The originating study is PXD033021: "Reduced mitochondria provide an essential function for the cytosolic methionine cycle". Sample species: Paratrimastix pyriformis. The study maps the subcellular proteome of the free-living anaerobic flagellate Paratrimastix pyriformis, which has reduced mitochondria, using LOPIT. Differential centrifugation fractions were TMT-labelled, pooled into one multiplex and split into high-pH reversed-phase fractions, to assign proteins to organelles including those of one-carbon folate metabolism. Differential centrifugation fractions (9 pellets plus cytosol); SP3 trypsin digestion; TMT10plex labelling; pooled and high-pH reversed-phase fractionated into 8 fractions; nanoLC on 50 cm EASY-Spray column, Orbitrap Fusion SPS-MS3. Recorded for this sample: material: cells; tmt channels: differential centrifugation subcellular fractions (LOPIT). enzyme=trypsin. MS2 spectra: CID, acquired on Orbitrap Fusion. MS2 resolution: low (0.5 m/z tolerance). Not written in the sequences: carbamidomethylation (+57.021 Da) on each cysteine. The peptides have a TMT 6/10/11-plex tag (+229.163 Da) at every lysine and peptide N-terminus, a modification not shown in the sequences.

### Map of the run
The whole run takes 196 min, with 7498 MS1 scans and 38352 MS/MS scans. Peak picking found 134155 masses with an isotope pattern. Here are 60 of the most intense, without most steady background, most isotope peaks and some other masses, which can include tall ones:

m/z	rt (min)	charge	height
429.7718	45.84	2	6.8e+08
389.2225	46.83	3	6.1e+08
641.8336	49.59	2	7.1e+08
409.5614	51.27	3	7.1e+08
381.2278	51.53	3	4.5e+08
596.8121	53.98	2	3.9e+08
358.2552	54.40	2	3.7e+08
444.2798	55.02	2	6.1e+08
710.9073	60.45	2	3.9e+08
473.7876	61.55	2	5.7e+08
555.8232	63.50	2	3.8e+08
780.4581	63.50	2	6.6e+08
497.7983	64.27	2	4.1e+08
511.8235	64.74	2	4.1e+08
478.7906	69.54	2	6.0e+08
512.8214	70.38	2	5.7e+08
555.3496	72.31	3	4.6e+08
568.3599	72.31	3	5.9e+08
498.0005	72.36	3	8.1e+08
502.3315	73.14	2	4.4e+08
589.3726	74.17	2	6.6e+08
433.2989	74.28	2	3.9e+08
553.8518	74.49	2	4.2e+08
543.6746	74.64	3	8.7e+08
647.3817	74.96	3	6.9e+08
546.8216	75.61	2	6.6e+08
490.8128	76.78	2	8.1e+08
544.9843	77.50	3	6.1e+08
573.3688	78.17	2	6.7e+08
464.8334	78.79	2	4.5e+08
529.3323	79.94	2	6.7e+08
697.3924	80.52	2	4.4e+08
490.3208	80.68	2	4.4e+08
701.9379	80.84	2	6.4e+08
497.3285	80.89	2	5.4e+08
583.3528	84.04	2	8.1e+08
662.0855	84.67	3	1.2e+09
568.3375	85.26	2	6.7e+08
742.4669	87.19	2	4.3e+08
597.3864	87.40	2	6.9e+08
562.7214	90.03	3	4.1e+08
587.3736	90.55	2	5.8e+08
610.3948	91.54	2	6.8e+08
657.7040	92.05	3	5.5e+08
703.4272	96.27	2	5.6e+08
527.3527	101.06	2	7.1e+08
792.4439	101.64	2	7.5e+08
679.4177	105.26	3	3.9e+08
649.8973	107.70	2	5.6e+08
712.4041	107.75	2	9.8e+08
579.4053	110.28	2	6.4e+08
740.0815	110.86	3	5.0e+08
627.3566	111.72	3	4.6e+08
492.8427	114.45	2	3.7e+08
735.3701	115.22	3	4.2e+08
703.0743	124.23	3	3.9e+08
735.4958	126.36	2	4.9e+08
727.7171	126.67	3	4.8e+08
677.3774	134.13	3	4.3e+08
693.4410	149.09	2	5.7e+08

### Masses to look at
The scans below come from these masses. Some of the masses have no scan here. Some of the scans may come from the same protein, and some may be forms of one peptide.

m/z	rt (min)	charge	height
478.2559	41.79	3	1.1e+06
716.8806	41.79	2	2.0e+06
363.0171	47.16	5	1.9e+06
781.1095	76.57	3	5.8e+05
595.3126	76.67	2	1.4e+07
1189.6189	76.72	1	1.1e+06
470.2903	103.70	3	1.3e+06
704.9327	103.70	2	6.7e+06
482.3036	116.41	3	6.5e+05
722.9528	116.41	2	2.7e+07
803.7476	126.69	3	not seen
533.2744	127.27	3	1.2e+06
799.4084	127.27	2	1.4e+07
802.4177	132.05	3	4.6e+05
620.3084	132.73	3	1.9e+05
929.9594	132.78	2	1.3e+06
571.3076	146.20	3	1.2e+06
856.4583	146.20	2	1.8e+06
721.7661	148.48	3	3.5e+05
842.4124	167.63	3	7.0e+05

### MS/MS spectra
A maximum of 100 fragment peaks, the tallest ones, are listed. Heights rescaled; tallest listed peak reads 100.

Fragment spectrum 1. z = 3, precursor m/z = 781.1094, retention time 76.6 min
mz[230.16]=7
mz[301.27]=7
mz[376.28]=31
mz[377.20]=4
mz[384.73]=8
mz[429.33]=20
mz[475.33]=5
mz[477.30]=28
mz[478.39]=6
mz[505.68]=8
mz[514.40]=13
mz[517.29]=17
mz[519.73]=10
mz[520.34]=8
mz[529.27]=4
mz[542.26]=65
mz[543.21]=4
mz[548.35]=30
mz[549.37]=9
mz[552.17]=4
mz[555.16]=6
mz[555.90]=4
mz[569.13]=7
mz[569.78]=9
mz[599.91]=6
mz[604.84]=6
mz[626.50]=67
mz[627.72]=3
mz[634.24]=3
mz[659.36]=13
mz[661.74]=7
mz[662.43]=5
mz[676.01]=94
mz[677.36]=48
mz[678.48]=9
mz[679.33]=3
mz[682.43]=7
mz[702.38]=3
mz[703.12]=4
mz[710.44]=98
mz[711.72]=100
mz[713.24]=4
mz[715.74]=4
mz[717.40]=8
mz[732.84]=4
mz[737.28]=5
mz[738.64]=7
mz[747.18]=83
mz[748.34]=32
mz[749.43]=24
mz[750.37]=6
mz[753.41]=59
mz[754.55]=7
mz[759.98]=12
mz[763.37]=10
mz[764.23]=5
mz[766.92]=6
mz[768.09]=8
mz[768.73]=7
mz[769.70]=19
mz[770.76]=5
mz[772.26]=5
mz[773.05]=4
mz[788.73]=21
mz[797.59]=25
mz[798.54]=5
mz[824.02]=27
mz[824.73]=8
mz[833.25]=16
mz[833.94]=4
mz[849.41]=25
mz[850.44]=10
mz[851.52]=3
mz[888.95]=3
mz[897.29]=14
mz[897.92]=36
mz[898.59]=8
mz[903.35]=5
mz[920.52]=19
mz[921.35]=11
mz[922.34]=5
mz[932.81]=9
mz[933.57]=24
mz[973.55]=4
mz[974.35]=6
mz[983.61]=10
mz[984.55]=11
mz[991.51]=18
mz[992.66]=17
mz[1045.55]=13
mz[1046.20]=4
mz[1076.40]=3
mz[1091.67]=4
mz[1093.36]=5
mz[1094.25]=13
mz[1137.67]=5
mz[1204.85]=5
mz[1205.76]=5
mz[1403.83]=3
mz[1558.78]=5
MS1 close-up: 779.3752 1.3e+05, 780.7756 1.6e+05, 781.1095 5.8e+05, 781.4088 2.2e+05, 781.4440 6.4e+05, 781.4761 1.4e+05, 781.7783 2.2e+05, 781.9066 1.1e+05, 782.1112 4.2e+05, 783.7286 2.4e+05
Assignment: KYCQVNVAATAEATK (99%)
From: Phosphoserine aminotransferase (PAPYR_1542, A0ABQ8URU9)
Peak identities:
y1	376.28
y2	477.30
y3	548.35
y4	677.36
y6	849.41
y7	920.52
y8	991.51
b4^2	519.73
b5	1137.67
b5^2	569.78
b6^2	626.50
b7^2	676.01
b8^2	711.72
b9^2	747.18
b10^2	797.59
b11^2	833.25
b12^2	897.92
b13^2	932.81
b14^2	983.61
y4-H2O	659.36
y8-H2O	973.55
b8-H2O^2	702.38
b11-H2O^2	824.02
y1 isotope	377.20
y2 isotope	478.39
y3 isotope	549.37
y4 isotope	678.48
y6 isotope	850.44
y7 isotope	921.35

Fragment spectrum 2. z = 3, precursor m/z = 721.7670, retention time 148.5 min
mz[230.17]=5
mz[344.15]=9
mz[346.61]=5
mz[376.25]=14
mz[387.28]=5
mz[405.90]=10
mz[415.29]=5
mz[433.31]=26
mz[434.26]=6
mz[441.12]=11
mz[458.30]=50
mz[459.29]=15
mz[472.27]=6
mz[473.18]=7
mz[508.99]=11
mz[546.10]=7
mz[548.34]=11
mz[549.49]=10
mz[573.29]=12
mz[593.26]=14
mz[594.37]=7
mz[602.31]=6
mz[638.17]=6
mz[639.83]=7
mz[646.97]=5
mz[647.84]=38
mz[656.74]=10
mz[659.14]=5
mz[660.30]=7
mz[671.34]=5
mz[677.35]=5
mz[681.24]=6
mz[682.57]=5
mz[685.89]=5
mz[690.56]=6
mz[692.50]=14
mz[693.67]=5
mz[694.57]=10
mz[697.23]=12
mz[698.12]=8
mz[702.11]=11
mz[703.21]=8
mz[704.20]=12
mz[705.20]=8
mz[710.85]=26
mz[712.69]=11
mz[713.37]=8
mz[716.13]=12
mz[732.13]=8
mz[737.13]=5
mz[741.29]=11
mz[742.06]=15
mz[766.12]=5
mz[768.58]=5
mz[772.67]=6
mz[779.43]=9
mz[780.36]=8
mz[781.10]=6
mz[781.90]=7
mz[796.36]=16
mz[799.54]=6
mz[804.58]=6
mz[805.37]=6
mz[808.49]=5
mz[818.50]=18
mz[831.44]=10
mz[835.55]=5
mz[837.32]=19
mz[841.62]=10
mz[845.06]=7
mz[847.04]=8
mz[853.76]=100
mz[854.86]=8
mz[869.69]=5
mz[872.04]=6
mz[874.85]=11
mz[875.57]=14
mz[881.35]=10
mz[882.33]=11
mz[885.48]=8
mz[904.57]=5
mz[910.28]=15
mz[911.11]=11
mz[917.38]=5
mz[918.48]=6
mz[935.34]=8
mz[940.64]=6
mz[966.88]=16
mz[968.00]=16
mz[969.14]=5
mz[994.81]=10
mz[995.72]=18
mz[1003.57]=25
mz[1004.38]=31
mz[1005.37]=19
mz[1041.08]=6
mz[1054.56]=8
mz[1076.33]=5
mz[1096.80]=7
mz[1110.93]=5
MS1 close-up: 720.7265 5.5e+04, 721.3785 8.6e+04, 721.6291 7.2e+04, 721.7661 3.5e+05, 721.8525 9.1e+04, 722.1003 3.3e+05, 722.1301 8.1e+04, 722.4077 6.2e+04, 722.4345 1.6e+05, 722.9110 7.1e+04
Assignment: NAGPAGLAIVIVREDLLGR (99%)
From: Phosphoserine aminotransferase (PAPYR_1542, A0ABQ8URU9)
Peak identities:
y4	458.30
y5	573.29
y12^2	677.35
y17^2	874.85
b1	344.15
b2	415.29
b3	472.27
b6	697.23
b8	881.35
b14^2	796.36
b15^2	853.76
b17^2	966.88
a2	387.28
y4 isotope	459.29

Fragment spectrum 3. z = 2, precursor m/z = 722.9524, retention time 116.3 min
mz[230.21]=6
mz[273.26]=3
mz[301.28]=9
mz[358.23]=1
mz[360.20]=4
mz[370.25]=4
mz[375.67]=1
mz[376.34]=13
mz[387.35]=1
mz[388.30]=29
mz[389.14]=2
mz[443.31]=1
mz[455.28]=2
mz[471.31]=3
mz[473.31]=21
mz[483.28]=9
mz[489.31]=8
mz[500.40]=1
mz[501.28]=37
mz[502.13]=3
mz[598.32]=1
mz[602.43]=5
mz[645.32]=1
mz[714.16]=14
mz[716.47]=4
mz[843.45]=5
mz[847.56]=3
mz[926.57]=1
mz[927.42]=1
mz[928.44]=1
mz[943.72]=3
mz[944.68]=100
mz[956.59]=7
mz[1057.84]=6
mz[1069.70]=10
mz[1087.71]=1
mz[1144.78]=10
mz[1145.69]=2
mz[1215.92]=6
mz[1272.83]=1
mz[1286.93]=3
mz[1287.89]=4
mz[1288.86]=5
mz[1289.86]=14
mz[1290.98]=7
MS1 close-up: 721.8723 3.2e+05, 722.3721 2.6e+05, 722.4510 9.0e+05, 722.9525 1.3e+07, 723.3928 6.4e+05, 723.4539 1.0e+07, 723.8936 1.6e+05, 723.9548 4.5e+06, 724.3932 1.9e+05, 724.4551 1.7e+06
Assignment: ASIPMNLLK (99%)
From: Phosphoserine aminotransferase (PAPYR_1542, A0ABQ8URU9)
Peak identities:
y1	376.34
y2	489.31
y3	602.43
y4	716.47
y5	847.56
y6	944.68
y7	1057.84
y8	1144.78
b1	301.28
b2	388.30
b3	501.28
b6	843.45
b7	956.59
b8	1069.70
y2-H2O	471.31
b2-H2O	370.25
b3-H2O	483.28
a1	273.26
a2	360.20
precursor-H2O^2	714.16
b2 isotope	389.14
b3 isotope	502.13
y8 isotope	1145.69

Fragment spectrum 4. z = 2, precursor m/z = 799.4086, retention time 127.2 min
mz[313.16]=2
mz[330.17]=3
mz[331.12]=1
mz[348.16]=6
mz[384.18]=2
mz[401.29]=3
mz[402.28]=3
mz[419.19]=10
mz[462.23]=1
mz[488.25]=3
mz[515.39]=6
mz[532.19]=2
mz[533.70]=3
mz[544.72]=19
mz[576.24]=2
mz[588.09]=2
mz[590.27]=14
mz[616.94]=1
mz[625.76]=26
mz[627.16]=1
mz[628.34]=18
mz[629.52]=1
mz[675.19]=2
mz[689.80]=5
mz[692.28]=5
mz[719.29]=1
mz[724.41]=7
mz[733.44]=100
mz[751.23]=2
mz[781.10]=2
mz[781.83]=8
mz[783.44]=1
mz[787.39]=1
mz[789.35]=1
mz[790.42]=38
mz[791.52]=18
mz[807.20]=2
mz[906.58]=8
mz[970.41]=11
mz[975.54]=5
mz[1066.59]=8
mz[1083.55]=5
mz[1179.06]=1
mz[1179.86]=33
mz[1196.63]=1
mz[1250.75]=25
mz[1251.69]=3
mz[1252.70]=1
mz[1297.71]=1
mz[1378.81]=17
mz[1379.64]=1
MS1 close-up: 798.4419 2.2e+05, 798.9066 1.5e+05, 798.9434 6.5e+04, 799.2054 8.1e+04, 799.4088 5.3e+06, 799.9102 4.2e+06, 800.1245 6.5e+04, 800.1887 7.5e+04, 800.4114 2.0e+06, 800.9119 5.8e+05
Assignment: ATLLYDCIAQSN (99%)
From: Phosphoserine aminotransferase (PAPYR_1542, A0ABQ8URU9)
Peak identities:
y3	348.16
y4	419.19
y6	692.28
y8	970.41
y9	1083.55
b2	402.28
b3	515.39
b4	628.34
b5	791.52
b6	906.58
b7	1066.59
b8	1179.86
b9	1250.75
b10	1378.81
y3-H2O	330.17
y4-H2O	401.29
precursor-H2O^2	790.42
b4 isotope	629.52
b9 isotope	1251.69
b10 isotope	1379.64

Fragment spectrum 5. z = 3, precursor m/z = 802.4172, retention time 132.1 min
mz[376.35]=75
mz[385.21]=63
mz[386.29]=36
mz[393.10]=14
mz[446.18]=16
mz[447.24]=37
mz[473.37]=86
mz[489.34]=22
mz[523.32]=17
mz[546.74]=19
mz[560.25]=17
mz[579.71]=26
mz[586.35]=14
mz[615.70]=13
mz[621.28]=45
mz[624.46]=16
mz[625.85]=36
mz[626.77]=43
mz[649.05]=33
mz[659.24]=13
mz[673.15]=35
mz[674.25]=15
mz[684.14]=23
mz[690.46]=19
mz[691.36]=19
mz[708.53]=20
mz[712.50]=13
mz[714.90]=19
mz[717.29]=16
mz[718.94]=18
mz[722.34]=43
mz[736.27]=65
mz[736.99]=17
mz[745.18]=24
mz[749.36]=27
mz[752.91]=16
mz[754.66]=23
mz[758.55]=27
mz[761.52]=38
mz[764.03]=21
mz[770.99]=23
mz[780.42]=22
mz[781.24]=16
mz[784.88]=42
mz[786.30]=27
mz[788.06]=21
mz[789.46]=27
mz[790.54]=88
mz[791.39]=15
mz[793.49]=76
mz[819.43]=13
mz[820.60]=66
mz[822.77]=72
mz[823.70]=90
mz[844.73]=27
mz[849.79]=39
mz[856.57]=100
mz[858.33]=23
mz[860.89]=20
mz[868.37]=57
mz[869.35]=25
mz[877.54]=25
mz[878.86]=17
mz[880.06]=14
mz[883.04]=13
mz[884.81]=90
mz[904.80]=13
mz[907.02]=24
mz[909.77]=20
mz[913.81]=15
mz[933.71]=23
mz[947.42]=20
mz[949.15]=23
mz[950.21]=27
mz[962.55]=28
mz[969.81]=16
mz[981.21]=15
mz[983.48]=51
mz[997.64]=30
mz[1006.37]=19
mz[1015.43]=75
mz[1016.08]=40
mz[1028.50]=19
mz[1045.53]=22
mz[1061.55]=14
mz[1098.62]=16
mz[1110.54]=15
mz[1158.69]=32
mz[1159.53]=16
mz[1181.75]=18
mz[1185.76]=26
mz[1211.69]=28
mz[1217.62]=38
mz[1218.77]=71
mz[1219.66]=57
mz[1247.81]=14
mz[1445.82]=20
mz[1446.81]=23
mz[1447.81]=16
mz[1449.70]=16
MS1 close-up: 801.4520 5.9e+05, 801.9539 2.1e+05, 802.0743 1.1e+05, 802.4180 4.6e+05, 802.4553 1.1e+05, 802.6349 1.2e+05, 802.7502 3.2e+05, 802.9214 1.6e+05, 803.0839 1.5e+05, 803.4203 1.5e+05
Assignment: TIDTCPQIWNWADQAK (99%)
From: Phosphoserine aminotransferase (PAPYR_1542, A0ABQ8URU9)
Peak identities:
y1	376.35
y2	447.24
y4	690.46
y5	761.52
y6	947.42
y7	1061.55
y8	1247.81
y8^2	624.46
y10^2	745.18
y11^2	793.49
b5	820.60
b7	1045.53
b8	1158.69
b9^2	673.15
b11^2	822.77
b15^2	1015.43
b8 isotope	1159.53

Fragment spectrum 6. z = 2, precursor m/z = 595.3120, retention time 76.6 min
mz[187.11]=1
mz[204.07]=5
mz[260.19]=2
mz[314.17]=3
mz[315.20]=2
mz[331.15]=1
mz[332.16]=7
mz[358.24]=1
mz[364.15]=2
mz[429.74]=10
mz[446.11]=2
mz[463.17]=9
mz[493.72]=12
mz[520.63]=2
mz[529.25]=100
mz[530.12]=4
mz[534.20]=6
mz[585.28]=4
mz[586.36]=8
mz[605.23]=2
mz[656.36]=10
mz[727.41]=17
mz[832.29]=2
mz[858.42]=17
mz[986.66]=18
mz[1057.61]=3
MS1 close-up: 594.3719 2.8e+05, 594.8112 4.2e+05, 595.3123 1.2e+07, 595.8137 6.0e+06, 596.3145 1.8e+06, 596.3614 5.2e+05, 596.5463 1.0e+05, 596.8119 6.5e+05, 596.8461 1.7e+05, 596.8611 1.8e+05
Assignment: QGGLAAMQAN (99%)
From: Phosphoserine aminotransferase (PAPYR_1542, A0ABQ8URU9)
Peak identities:
y2	204.07
y3	332.16
y4	463.17
y5	534.20
b1	358.24
b4	585.28
b5	656.36
b6	727.41
b7	858.42
b8	986.66
b9	1057.61
y3-H2O	314.17
y4-NH3	446.11
precursor-H2O^2	586.36

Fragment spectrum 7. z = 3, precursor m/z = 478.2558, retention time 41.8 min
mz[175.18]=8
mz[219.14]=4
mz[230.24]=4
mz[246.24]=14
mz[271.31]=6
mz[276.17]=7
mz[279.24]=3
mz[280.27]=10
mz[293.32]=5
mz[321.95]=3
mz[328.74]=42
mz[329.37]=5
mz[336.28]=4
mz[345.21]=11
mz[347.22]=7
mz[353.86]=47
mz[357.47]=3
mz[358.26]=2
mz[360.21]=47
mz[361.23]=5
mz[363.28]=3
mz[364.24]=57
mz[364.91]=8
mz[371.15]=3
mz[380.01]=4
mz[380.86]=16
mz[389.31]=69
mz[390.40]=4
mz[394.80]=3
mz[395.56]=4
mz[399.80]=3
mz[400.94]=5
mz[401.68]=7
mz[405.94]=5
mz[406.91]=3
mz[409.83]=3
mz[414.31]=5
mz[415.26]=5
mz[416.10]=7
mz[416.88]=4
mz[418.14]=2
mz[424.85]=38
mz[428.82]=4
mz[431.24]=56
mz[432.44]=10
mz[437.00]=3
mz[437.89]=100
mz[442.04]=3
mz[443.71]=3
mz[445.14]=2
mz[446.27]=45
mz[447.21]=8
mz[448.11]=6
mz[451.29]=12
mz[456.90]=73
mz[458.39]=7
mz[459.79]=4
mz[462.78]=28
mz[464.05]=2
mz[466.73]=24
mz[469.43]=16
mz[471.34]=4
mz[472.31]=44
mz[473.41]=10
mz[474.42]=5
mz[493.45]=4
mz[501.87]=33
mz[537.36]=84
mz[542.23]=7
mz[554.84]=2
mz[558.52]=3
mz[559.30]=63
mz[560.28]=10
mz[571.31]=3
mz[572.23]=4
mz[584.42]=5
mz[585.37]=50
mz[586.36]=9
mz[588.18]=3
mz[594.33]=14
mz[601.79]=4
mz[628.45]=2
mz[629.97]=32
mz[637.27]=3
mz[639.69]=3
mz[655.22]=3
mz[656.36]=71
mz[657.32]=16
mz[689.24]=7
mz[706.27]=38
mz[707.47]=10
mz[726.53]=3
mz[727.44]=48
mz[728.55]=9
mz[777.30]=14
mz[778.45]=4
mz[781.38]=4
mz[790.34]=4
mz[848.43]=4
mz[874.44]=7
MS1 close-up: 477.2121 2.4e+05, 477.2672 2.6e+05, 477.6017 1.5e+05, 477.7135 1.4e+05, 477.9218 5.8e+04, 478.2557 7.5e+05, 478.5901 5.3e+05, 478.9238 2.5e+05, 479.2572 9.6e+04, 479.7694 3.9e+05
Against scan 6, this peptide measures about 243.14 Da heavier. Shared peaks include that scan's b4, b5 and b6. Moved by the same mass: that scan's y4 to 706.27 (y6 here), y5 to 777.30 (y7 here).
Assignment: QGGLAAM[Oxidation]QANAR (99%)
From: Phosphoserine aminotransferase (PAPYR_1542, A0ABQ8URU9)
Peak identities:
y1	175.18
y2	246.24
y3	360.21
y4	431.24
y5	559.30
y5^2	280.27
y6	706.27
y6^2	353.86
y7	777.30
y7^2	389.31
y8	848.43
y8^2	424.85
b2	415.26
b3	472.31
b4	585.37
b5	656.36
b6	727.44
b6^2	364.24
b7	874.44
b7^2	437.89
b8^2	501.87
b9^2	537.36
b10^2	594.33
b11^2	629.97
y3 isotope	361.23
y4 isotope	432.44
b3 isotope	473.41
y5 isotope	560.28
b4 isotope	586.36
b5 isotope	657.32
y6 isotope	707.47
b6 isotope	728.55
y7 isotope	778.45

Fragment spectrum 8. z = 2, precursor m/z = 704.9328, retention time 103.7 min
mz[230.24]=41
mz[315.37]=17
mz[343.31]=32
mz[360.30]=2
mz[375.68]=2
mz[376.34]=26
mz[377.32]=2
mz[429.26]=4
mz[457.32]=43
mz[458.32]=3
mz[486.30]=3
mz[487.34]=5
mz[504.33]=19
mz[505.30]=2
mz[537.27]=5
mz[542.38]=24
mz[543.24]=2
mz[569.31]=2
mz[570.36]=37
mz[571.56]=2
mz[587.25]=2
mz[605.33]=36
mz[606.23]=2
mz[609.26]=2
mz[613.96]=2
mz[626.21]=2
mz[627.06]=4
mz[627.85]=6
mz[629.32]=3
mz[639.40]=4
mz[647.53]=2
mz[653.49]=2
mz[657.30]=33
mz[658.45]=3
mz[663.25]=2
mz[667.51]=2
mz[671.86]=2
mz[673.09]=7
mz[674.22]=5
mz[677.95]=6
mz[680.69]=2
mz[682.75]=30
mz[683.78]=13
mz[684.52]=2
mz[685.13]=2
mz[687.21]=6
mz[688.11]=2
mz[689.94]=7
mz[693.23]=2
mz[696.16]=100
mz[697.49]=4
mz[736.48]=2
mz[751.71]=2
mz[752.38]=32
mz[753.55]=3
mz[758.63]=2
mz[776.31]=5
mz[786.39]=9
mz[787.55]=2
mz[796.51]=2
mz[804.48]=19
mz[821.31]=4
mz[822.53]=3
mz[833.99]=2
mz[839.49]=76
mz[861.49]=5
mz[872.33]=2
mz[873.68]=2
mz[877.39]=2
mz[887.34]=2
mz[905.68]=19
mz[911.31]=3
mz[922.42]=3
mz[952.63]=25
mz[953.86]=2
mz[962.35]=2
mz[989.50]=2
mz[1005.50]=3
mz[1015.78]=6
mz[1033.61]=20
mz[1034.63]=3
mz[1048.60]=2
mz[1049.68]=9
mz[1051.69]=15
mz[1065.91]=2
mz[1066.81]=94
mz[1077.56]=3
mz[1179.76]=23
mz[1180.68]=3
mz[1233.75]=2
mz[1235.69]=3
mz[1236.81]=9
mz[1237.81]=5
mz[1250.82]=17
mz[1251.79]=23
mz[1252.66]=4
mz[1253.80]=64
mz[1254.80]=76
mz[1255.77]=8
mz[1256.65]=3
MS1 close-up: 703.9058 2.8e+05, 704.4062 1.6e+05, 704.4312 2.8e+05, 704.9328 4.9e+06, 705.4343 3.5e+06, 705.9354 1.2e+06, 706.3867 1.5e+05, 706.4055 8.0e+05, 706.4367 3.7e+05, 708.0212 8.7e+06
Assignment: INLSFTQK (99%)
From: Nucleolar GTP-binding protein 2 (PAPYR_4925, A0ABQ8UL22)
Peak identities:
y1	376.34
y2	504.33
y3	605.33
y4	752.38
y5	839.49
y6	952.63
y7	1066.81
b1	343.31
b2	457.32
b3	570.36
b4	657.30
b5	804.48
b6	905.68
b7	1033.61
y2-H2O	486.30
y2-NH3	487.34
y7-H2O	1048.60
y7-NH3	1049.68
b4-H2O	639.40
b5-H2O	786.39
a1	315.37
a2	429.26
a3	542.38
precursor-H2O^2	696.16
y1 isotope	377.32
b2 isotope	458.32
y2 isotope	505.30
b3 isotope	571.56
y3 isotope	606.23
b4 isotope	658.45
y4 isotope	753.55
b7 isotope	1034.63

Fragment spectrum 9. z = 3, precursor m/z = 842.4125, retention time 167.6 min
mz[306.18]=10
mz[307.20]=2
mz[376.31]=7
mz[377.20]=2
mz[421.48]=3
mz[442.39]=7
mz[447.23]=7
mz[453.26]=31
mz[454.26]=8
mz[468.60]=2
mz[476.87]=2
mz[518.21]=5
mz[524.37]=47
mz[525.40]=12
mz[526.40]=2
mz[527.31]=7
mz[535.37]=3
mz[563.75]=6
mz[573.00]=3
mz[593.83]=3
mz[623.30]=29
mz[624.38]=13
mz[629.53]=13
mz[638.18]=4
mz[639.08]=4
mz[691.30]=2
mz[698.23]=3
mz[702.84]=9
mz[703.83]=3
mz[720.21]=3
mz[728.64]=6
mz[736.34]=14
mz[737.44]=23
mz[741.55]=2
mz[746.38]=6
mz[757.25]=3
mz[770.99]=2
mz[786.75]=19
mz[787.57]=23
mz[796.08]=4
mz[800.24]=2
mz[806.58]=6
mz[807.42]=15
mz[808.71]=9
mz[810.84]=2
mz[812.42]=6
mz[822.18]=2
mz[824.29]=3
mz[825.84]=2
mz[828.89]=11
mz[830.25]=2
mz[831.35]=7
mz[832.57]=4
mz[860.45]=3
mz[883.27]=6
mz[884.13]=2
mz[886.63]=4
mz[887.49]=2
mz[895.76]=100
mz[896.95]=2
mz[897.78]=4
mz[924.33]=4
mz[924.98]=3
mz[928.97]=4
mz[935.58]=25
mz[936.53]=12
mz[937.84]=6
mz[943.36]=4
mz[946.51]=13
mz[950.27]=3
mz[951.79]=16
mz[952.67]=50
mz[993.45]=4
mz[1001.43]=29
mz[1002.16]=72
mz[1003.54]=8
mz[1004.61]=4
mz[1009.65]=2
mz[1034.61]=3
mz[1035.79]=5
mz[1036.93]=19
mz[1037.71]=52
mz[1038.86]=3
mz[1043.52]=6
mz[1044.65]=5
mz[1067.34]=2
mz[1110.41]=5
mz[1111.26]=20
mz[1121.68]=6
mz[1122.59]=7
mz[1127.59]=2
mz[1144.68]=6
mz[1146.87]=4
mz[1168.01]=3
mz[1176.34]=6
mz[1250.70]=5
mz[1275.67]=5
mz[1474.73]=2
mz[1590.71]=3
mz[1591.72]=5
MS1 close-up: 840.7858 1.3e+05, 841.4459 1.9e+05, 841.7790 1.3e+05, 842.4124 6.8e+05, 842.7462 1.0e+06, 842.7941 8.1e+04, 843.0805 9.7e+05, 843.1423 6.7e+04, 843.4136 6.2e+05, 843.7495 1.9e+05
Assignment: ASFYNACTMESVQALVAFMR (99%)
From: Phosphoserine aminotransferase (PAPYR_1542, A0ABQ8URU9)
Peak identities:
y2	306.18
y3	453.26
y4	524.37
y5	623.30
y6	736.34
y7	807.42
y8	935.58
y9	1034.61
y10	1121.68
y11	1250.70
b3	535.37
b5	812.42
b7	1043.52
b8	1144.68
b9	1275.67
b10^2	702.84
b11^2	746.38
b12	1590.71
b14^2	895.76
b15^2	951.79
b16^2	1001.43
b17^2	1036.93
b11-H2O^2	737.44
b12-H2O^2	786.75
y3 isotope	454.26
y4 isotope	525.40
y5 isotope	624.38
y8 isotope	936.53

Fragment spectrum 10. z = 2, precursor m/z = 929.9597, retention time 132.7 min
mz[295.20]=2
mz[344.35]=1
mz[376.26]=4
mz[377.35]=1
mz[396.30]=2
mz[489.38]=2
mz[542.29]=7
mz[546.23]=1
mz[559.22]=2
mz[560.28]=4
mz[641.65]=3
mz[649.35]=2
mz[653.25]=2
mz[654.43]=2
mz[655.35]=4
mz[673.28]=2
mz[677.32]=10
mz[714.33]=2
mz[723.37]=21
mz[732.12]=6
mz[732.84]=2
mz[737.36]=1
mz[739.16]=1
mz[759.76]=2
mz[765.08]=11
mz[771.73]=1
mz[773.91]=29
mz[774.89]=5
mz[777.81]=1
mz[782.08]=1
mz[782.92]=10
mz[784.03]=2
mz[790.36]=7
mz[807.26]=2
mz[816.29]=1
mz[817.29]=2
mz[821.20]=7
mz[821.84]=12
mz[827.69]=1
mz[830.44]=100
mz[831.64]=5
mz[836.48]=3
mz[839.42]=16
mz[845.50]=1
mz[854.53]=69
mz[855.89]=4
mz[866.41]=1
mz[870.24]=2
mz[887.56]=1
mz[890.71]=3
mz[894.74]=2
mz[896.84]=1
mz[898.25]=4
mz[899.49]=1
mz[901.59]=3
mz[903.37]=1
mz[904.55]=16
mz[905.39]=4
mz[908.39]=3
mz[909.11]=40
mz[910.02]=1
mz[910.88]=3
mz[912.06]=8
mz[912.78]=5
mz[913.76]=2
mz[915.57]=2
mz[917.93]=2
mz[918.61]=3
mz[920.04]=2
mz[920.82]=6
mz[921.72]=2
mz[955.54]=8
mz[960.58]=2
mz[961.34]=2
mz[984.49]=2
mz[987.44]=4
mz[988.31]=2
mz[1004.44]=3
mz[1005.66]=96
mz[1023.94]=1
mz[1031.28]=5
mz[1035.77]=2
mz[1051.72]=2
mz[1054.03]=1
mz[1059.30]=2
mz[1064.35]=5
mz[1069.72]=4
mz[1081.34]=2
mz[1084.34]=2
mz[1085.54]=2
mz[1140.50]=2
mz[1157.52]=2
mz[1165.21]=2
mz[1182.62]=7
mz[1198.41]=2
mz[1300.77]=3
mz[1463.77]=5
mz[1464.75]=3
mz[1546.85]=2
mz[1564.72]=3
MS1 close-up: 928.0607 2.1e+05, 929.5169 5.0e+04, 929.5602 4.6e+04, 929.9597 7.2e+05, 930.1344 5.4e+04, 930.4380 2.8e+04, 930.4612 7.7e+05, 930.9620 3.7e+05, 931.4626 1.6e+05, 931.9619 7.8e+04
Assignment: NDSMLNTPPTYTIY (99%)
From: Phosphoserine aminotransferase (PAPYR_1542, A0ABQ8URU9)
Peak identities:
y3	396.30
y4	559.22
y7	854.53
y8	955.54
y9	1069.72
b4	677.32
b5	790.36
b6	904.55
b7	1005.66
b10	1300.77
b11	1463.77
b12	1564.72
y4-NH3	542.29
y7-H2O	836.48
b7-H2O	987.44
b6 isotope	905.39
b7-H2O isotope	988.31
b11 isotope	1464.75

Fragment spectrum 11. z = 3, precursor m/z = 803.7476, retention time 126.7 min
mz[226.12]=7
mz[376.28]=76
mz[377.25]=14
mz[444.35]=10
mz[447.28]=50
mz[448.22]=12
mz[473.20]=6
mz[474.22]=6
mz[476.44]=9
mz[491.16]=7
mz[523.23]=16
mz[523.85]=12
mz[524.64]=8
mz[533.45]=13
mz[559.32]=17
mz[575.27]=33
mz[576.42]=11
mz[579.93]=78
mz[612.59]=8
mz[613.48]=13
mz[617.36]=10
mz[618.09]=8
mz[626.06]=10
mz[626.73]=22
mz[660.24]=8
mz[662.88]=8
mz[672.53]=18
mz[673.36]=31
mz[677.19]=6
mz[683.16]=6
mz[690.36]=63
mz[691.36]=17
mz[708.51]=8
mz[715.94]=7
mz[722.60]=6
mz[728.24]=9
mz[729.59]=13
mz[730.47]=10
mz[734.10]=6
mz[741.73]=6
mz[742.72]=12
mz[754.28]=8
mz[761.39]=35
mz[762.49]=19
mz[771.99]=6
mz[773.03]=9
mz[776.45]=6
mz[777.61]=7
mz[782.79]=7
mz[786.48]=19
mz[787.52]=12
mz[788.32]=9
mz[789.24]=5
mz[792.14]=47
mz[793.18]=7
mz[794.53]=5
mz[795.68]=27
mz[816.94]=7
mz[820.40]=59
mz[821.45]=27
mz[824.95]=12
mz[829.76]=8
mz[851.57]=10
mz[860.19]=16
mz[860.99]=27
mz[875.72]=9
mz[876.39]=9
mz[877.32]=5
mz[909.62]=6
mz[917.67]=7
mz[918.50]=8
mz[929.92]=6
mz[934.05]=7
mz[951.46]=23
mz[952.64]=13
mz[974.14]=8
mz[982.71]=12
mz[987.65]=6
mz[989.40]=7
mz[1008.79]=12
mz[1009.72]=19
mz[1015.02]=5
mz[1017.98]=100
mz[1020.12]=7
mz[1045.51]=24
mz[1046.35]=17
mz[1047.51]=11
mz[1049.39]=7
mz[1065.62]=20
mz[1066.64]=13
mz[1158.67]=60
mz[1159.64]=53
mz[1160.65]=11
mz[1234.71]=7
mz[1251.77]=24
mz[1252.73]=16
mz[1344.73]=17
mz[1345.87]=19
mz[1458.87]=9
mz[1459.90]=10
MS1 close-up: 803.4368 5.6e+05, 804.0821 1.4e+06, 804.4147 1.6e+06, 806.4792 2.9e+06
Relative to scan 5, this peptide measures about 3.99 Da heavier. Recurring here: scan 5's b5, b7, b8, y1, y2, y4 and y5. Shifted by that mass, divided by the ion's charge: that scan's b11^2 to 824.95, y6 to 951.46, y7 to 1065.62, y8^2 to 626.73, y11^2 to 795.68.
Assignment: TIDTCPQIWNW[Trp->Kynurenin]ADQAK (90%)
From: Phosphoserine aminotransferase (PAPYR_1542, A0ABQ8URU9)
Peak identities:
y1	376.28
y2	447.28
y3	575.27
y4	690.36
y5	761.39
y6	951.46
y6^2	476.44
y7	1065.62
y7^2	533.45
y8^2	626.73
y11^2	795.68
y12^2	875.72
b2	444.35
b3	559.32
b4	660.24
b5	820.40
b7	1045.51
b8	1158.67
b8^2	579.93
b9	1344.73
b11^2	824.95
b15^2	1017.98
y8-H2O^2	617.36
y11-H2O^2	786.48
b12-H2O^2	851.57
y1 isotope	377.25
y2 isotope	448.22
y3 isotope	576.42
y4 isotope	691.36
y5 isotope	762.49
b5 isotope	821.45
y6 isotope	952.64
b7 isotope	1046.35
y7 isotope	1066.64
b8 isotope	1159.64

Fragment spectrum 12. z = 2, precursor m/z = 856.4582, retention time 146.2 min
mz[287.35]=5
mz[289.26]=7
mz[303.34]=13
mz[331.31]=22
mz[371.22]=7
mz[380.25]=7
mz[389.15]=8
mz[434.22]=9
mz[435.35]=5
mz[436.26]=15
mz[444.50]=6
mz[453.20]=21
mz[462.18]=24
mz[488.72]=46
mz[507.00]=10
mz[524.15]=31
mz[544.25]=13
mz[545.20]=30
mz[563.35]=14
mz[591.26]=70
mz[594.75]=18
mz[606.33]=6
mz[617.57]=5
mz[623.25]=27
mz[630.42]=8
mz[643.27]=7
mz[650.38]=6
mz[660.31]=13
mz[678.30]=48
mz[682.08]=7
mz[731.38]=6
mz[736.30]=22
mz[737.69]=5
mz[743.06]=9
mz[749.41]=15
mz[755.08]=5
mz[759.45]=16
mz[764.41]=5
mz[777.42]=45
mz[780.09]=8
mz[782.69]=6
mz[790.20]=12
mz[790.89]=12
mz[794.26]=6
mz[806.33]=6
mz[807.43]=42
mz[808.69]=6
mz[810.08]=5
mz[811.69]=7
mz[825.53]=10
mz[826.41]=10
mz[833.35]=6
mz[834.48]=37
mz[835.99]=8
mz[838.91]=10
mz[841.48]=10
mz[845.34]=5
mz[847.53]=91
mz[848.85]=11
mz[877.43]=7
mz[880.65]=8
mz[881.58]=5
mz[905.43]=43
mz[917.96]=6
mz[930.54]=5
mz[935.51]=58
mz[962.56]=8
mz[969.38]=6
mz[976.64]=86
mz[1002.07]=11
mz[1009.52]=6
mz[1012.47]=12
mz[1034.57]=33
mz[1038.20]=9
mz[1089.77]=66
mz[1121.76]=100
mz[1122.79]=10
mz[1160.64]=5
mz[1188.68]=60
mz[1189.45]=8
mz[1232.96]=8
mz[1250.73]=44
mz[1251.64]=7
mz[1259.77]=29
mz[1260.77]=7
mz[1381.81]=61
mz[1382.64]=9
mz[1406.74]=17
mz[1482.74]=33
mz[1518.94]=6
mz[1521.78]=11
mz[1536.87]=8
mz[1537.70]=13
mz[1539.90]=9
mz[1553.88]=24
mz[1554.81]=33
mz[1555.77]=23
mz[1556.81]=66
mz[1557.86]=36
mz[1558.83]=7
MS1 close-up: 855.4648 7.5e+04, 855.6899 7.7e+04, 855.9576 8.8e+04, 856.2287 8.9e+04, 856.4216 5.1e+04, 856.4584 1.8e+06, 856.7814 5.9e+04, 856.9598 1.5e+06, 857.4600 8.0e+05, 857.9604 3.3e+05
Relative to scan 9, the neutral mass is about 813.31 Da lighter. Recurring here: scan 9's y4, y5, y6, y7, y8, y9, y10 and y11. Moved by the same mass: scan 9's b8 to 331.31 (b1 here), b9 to 462.18 (b2 here), b12 to 777.42 (b5 here).
Assignment: TMESVQALVAFMR (99%)
From: Phosphoserine aminotransferase (PAPYR_1542, A0ABQ8URU9)
Peak identities:
y3	453.20
y4	524.15
y5	623.25
y6	736.30
y7	807.43
y8	935.51
y9	1034.57
y10	1121.76
y11	1250.73
y12	1381.81
b1	331.31
b2	462.18
b3	591.26
b4	678.30
b5	777.42
b6	905.43
b7	976.64
b8	1089.77
b9	1188.68
b10	1259.77
b11	1406.74
b12	1537.70
y2-NH3	289.26
y3-NH3	436.26
y5-NH3	606.33
b4-H2O	660.31
b5-H2O	759.45
a1	303.34
a2	434.22
a3	563.35
a4	650.38
a5	749.41
a6	877.43
a9	1160.64
precursor-H2O^2	847.53
y10 isotope	1122.79
y11 isotope	1251.64
b10 isotope	1260.77
y12 isotope	1382.64

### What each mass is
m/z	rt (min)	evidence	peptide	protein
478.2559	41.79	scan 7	QGGLAAM[Oxidation]QANAR	Phosphoserine aminotransferase (A0ABQ8URU9)
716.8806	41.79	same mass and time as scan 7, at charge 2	QGGLAAM[Oxidation]QANAR	Phosphoserine aminotransferase (A0ABQ8URU9)
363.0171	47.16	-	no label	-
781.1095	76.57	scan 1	KYCQVNVAATAEATK	Phosphoserine aminotransferase (A0ABQ8URU9)
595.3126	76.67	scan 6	QGGLAAMQAN	Phosphoserine aminotransferase (A0ABQ8URU9)
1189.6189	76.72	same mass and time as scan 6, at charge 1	QGGLAAMQAN	Phosphoserine aminotransferase (A0ABQ8URU9)
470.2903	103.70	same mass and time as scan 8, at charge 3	INLSFTQK	Nucleolar GTP-binding protein 2 (A0ABQ8UL22)
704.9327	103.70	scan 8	INLSFTQK	Nucleolar GTP-binding protein 2 (A0ABQ8UL22)
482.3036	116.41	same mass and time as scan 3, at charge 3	ASIPMNLLK	Phosphoserine aminotransferase (A0ABQ8URU9)
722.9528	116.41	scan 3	ASIPMNLLK	Phosphoserine aminotransferase (A0ABQ8URU9)
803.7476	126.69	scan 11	TIDTCPQIWNW[Trp->Kynurenin]ADQAK	Phosphoserine aminotransferase (A0ABQ8URU9)
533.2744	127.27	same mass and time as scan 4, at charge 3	ATLLYDCIAQSN	Phosphoserine aminotransferase (A0ABQ8URU9)
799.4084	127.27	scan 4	ATLLYDCIAQSN	Phosphoserine aminotransferase (A0ABQ8URU9)
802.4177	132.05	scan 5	TIDTCPQIWNWADQAK	Phosphoserine aminotransferase (A0ABQ8URU9)
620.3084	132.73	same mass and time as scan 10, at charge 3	NDSMLNTPPTYTIY	Phosphoserine aminotransferase (A0ABQ8URU9)
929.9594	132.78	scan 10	NDSMLNTPPTYTIY	Phosphoserine aminotransferase (A0ABQ8URU9)
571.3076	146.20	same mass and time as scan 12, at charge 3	TMESVQALVAFMR	Phosphoserine aminotransferase (A0ABQ8URU9)
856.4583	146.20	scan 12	TMESVQALVAFMR	Phosphoserine aminotransferase (A0ABQ8URU9)
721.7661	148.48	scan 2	NAGPAGLAIVIVREDLLGR	Phosphoserine aminotransferase (A0ABQ8URU9)
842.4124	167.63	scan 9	ASFYNACTMESVQALVAFMR	Phosphoserine aminotransferase (A0ABQ8URU9)

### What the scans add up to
- Scans 1, 2, 3, 4, 5, 6, 7, 9, 10, 11 and 12: 10 peptides of Phosphoserine aminotransferase (PAPYR_1542, A0ABQ8URU9). These scans cover residues 85-93, 117-131, 205-253, 265-276, 279-290 and 345-364 of its 387 residues.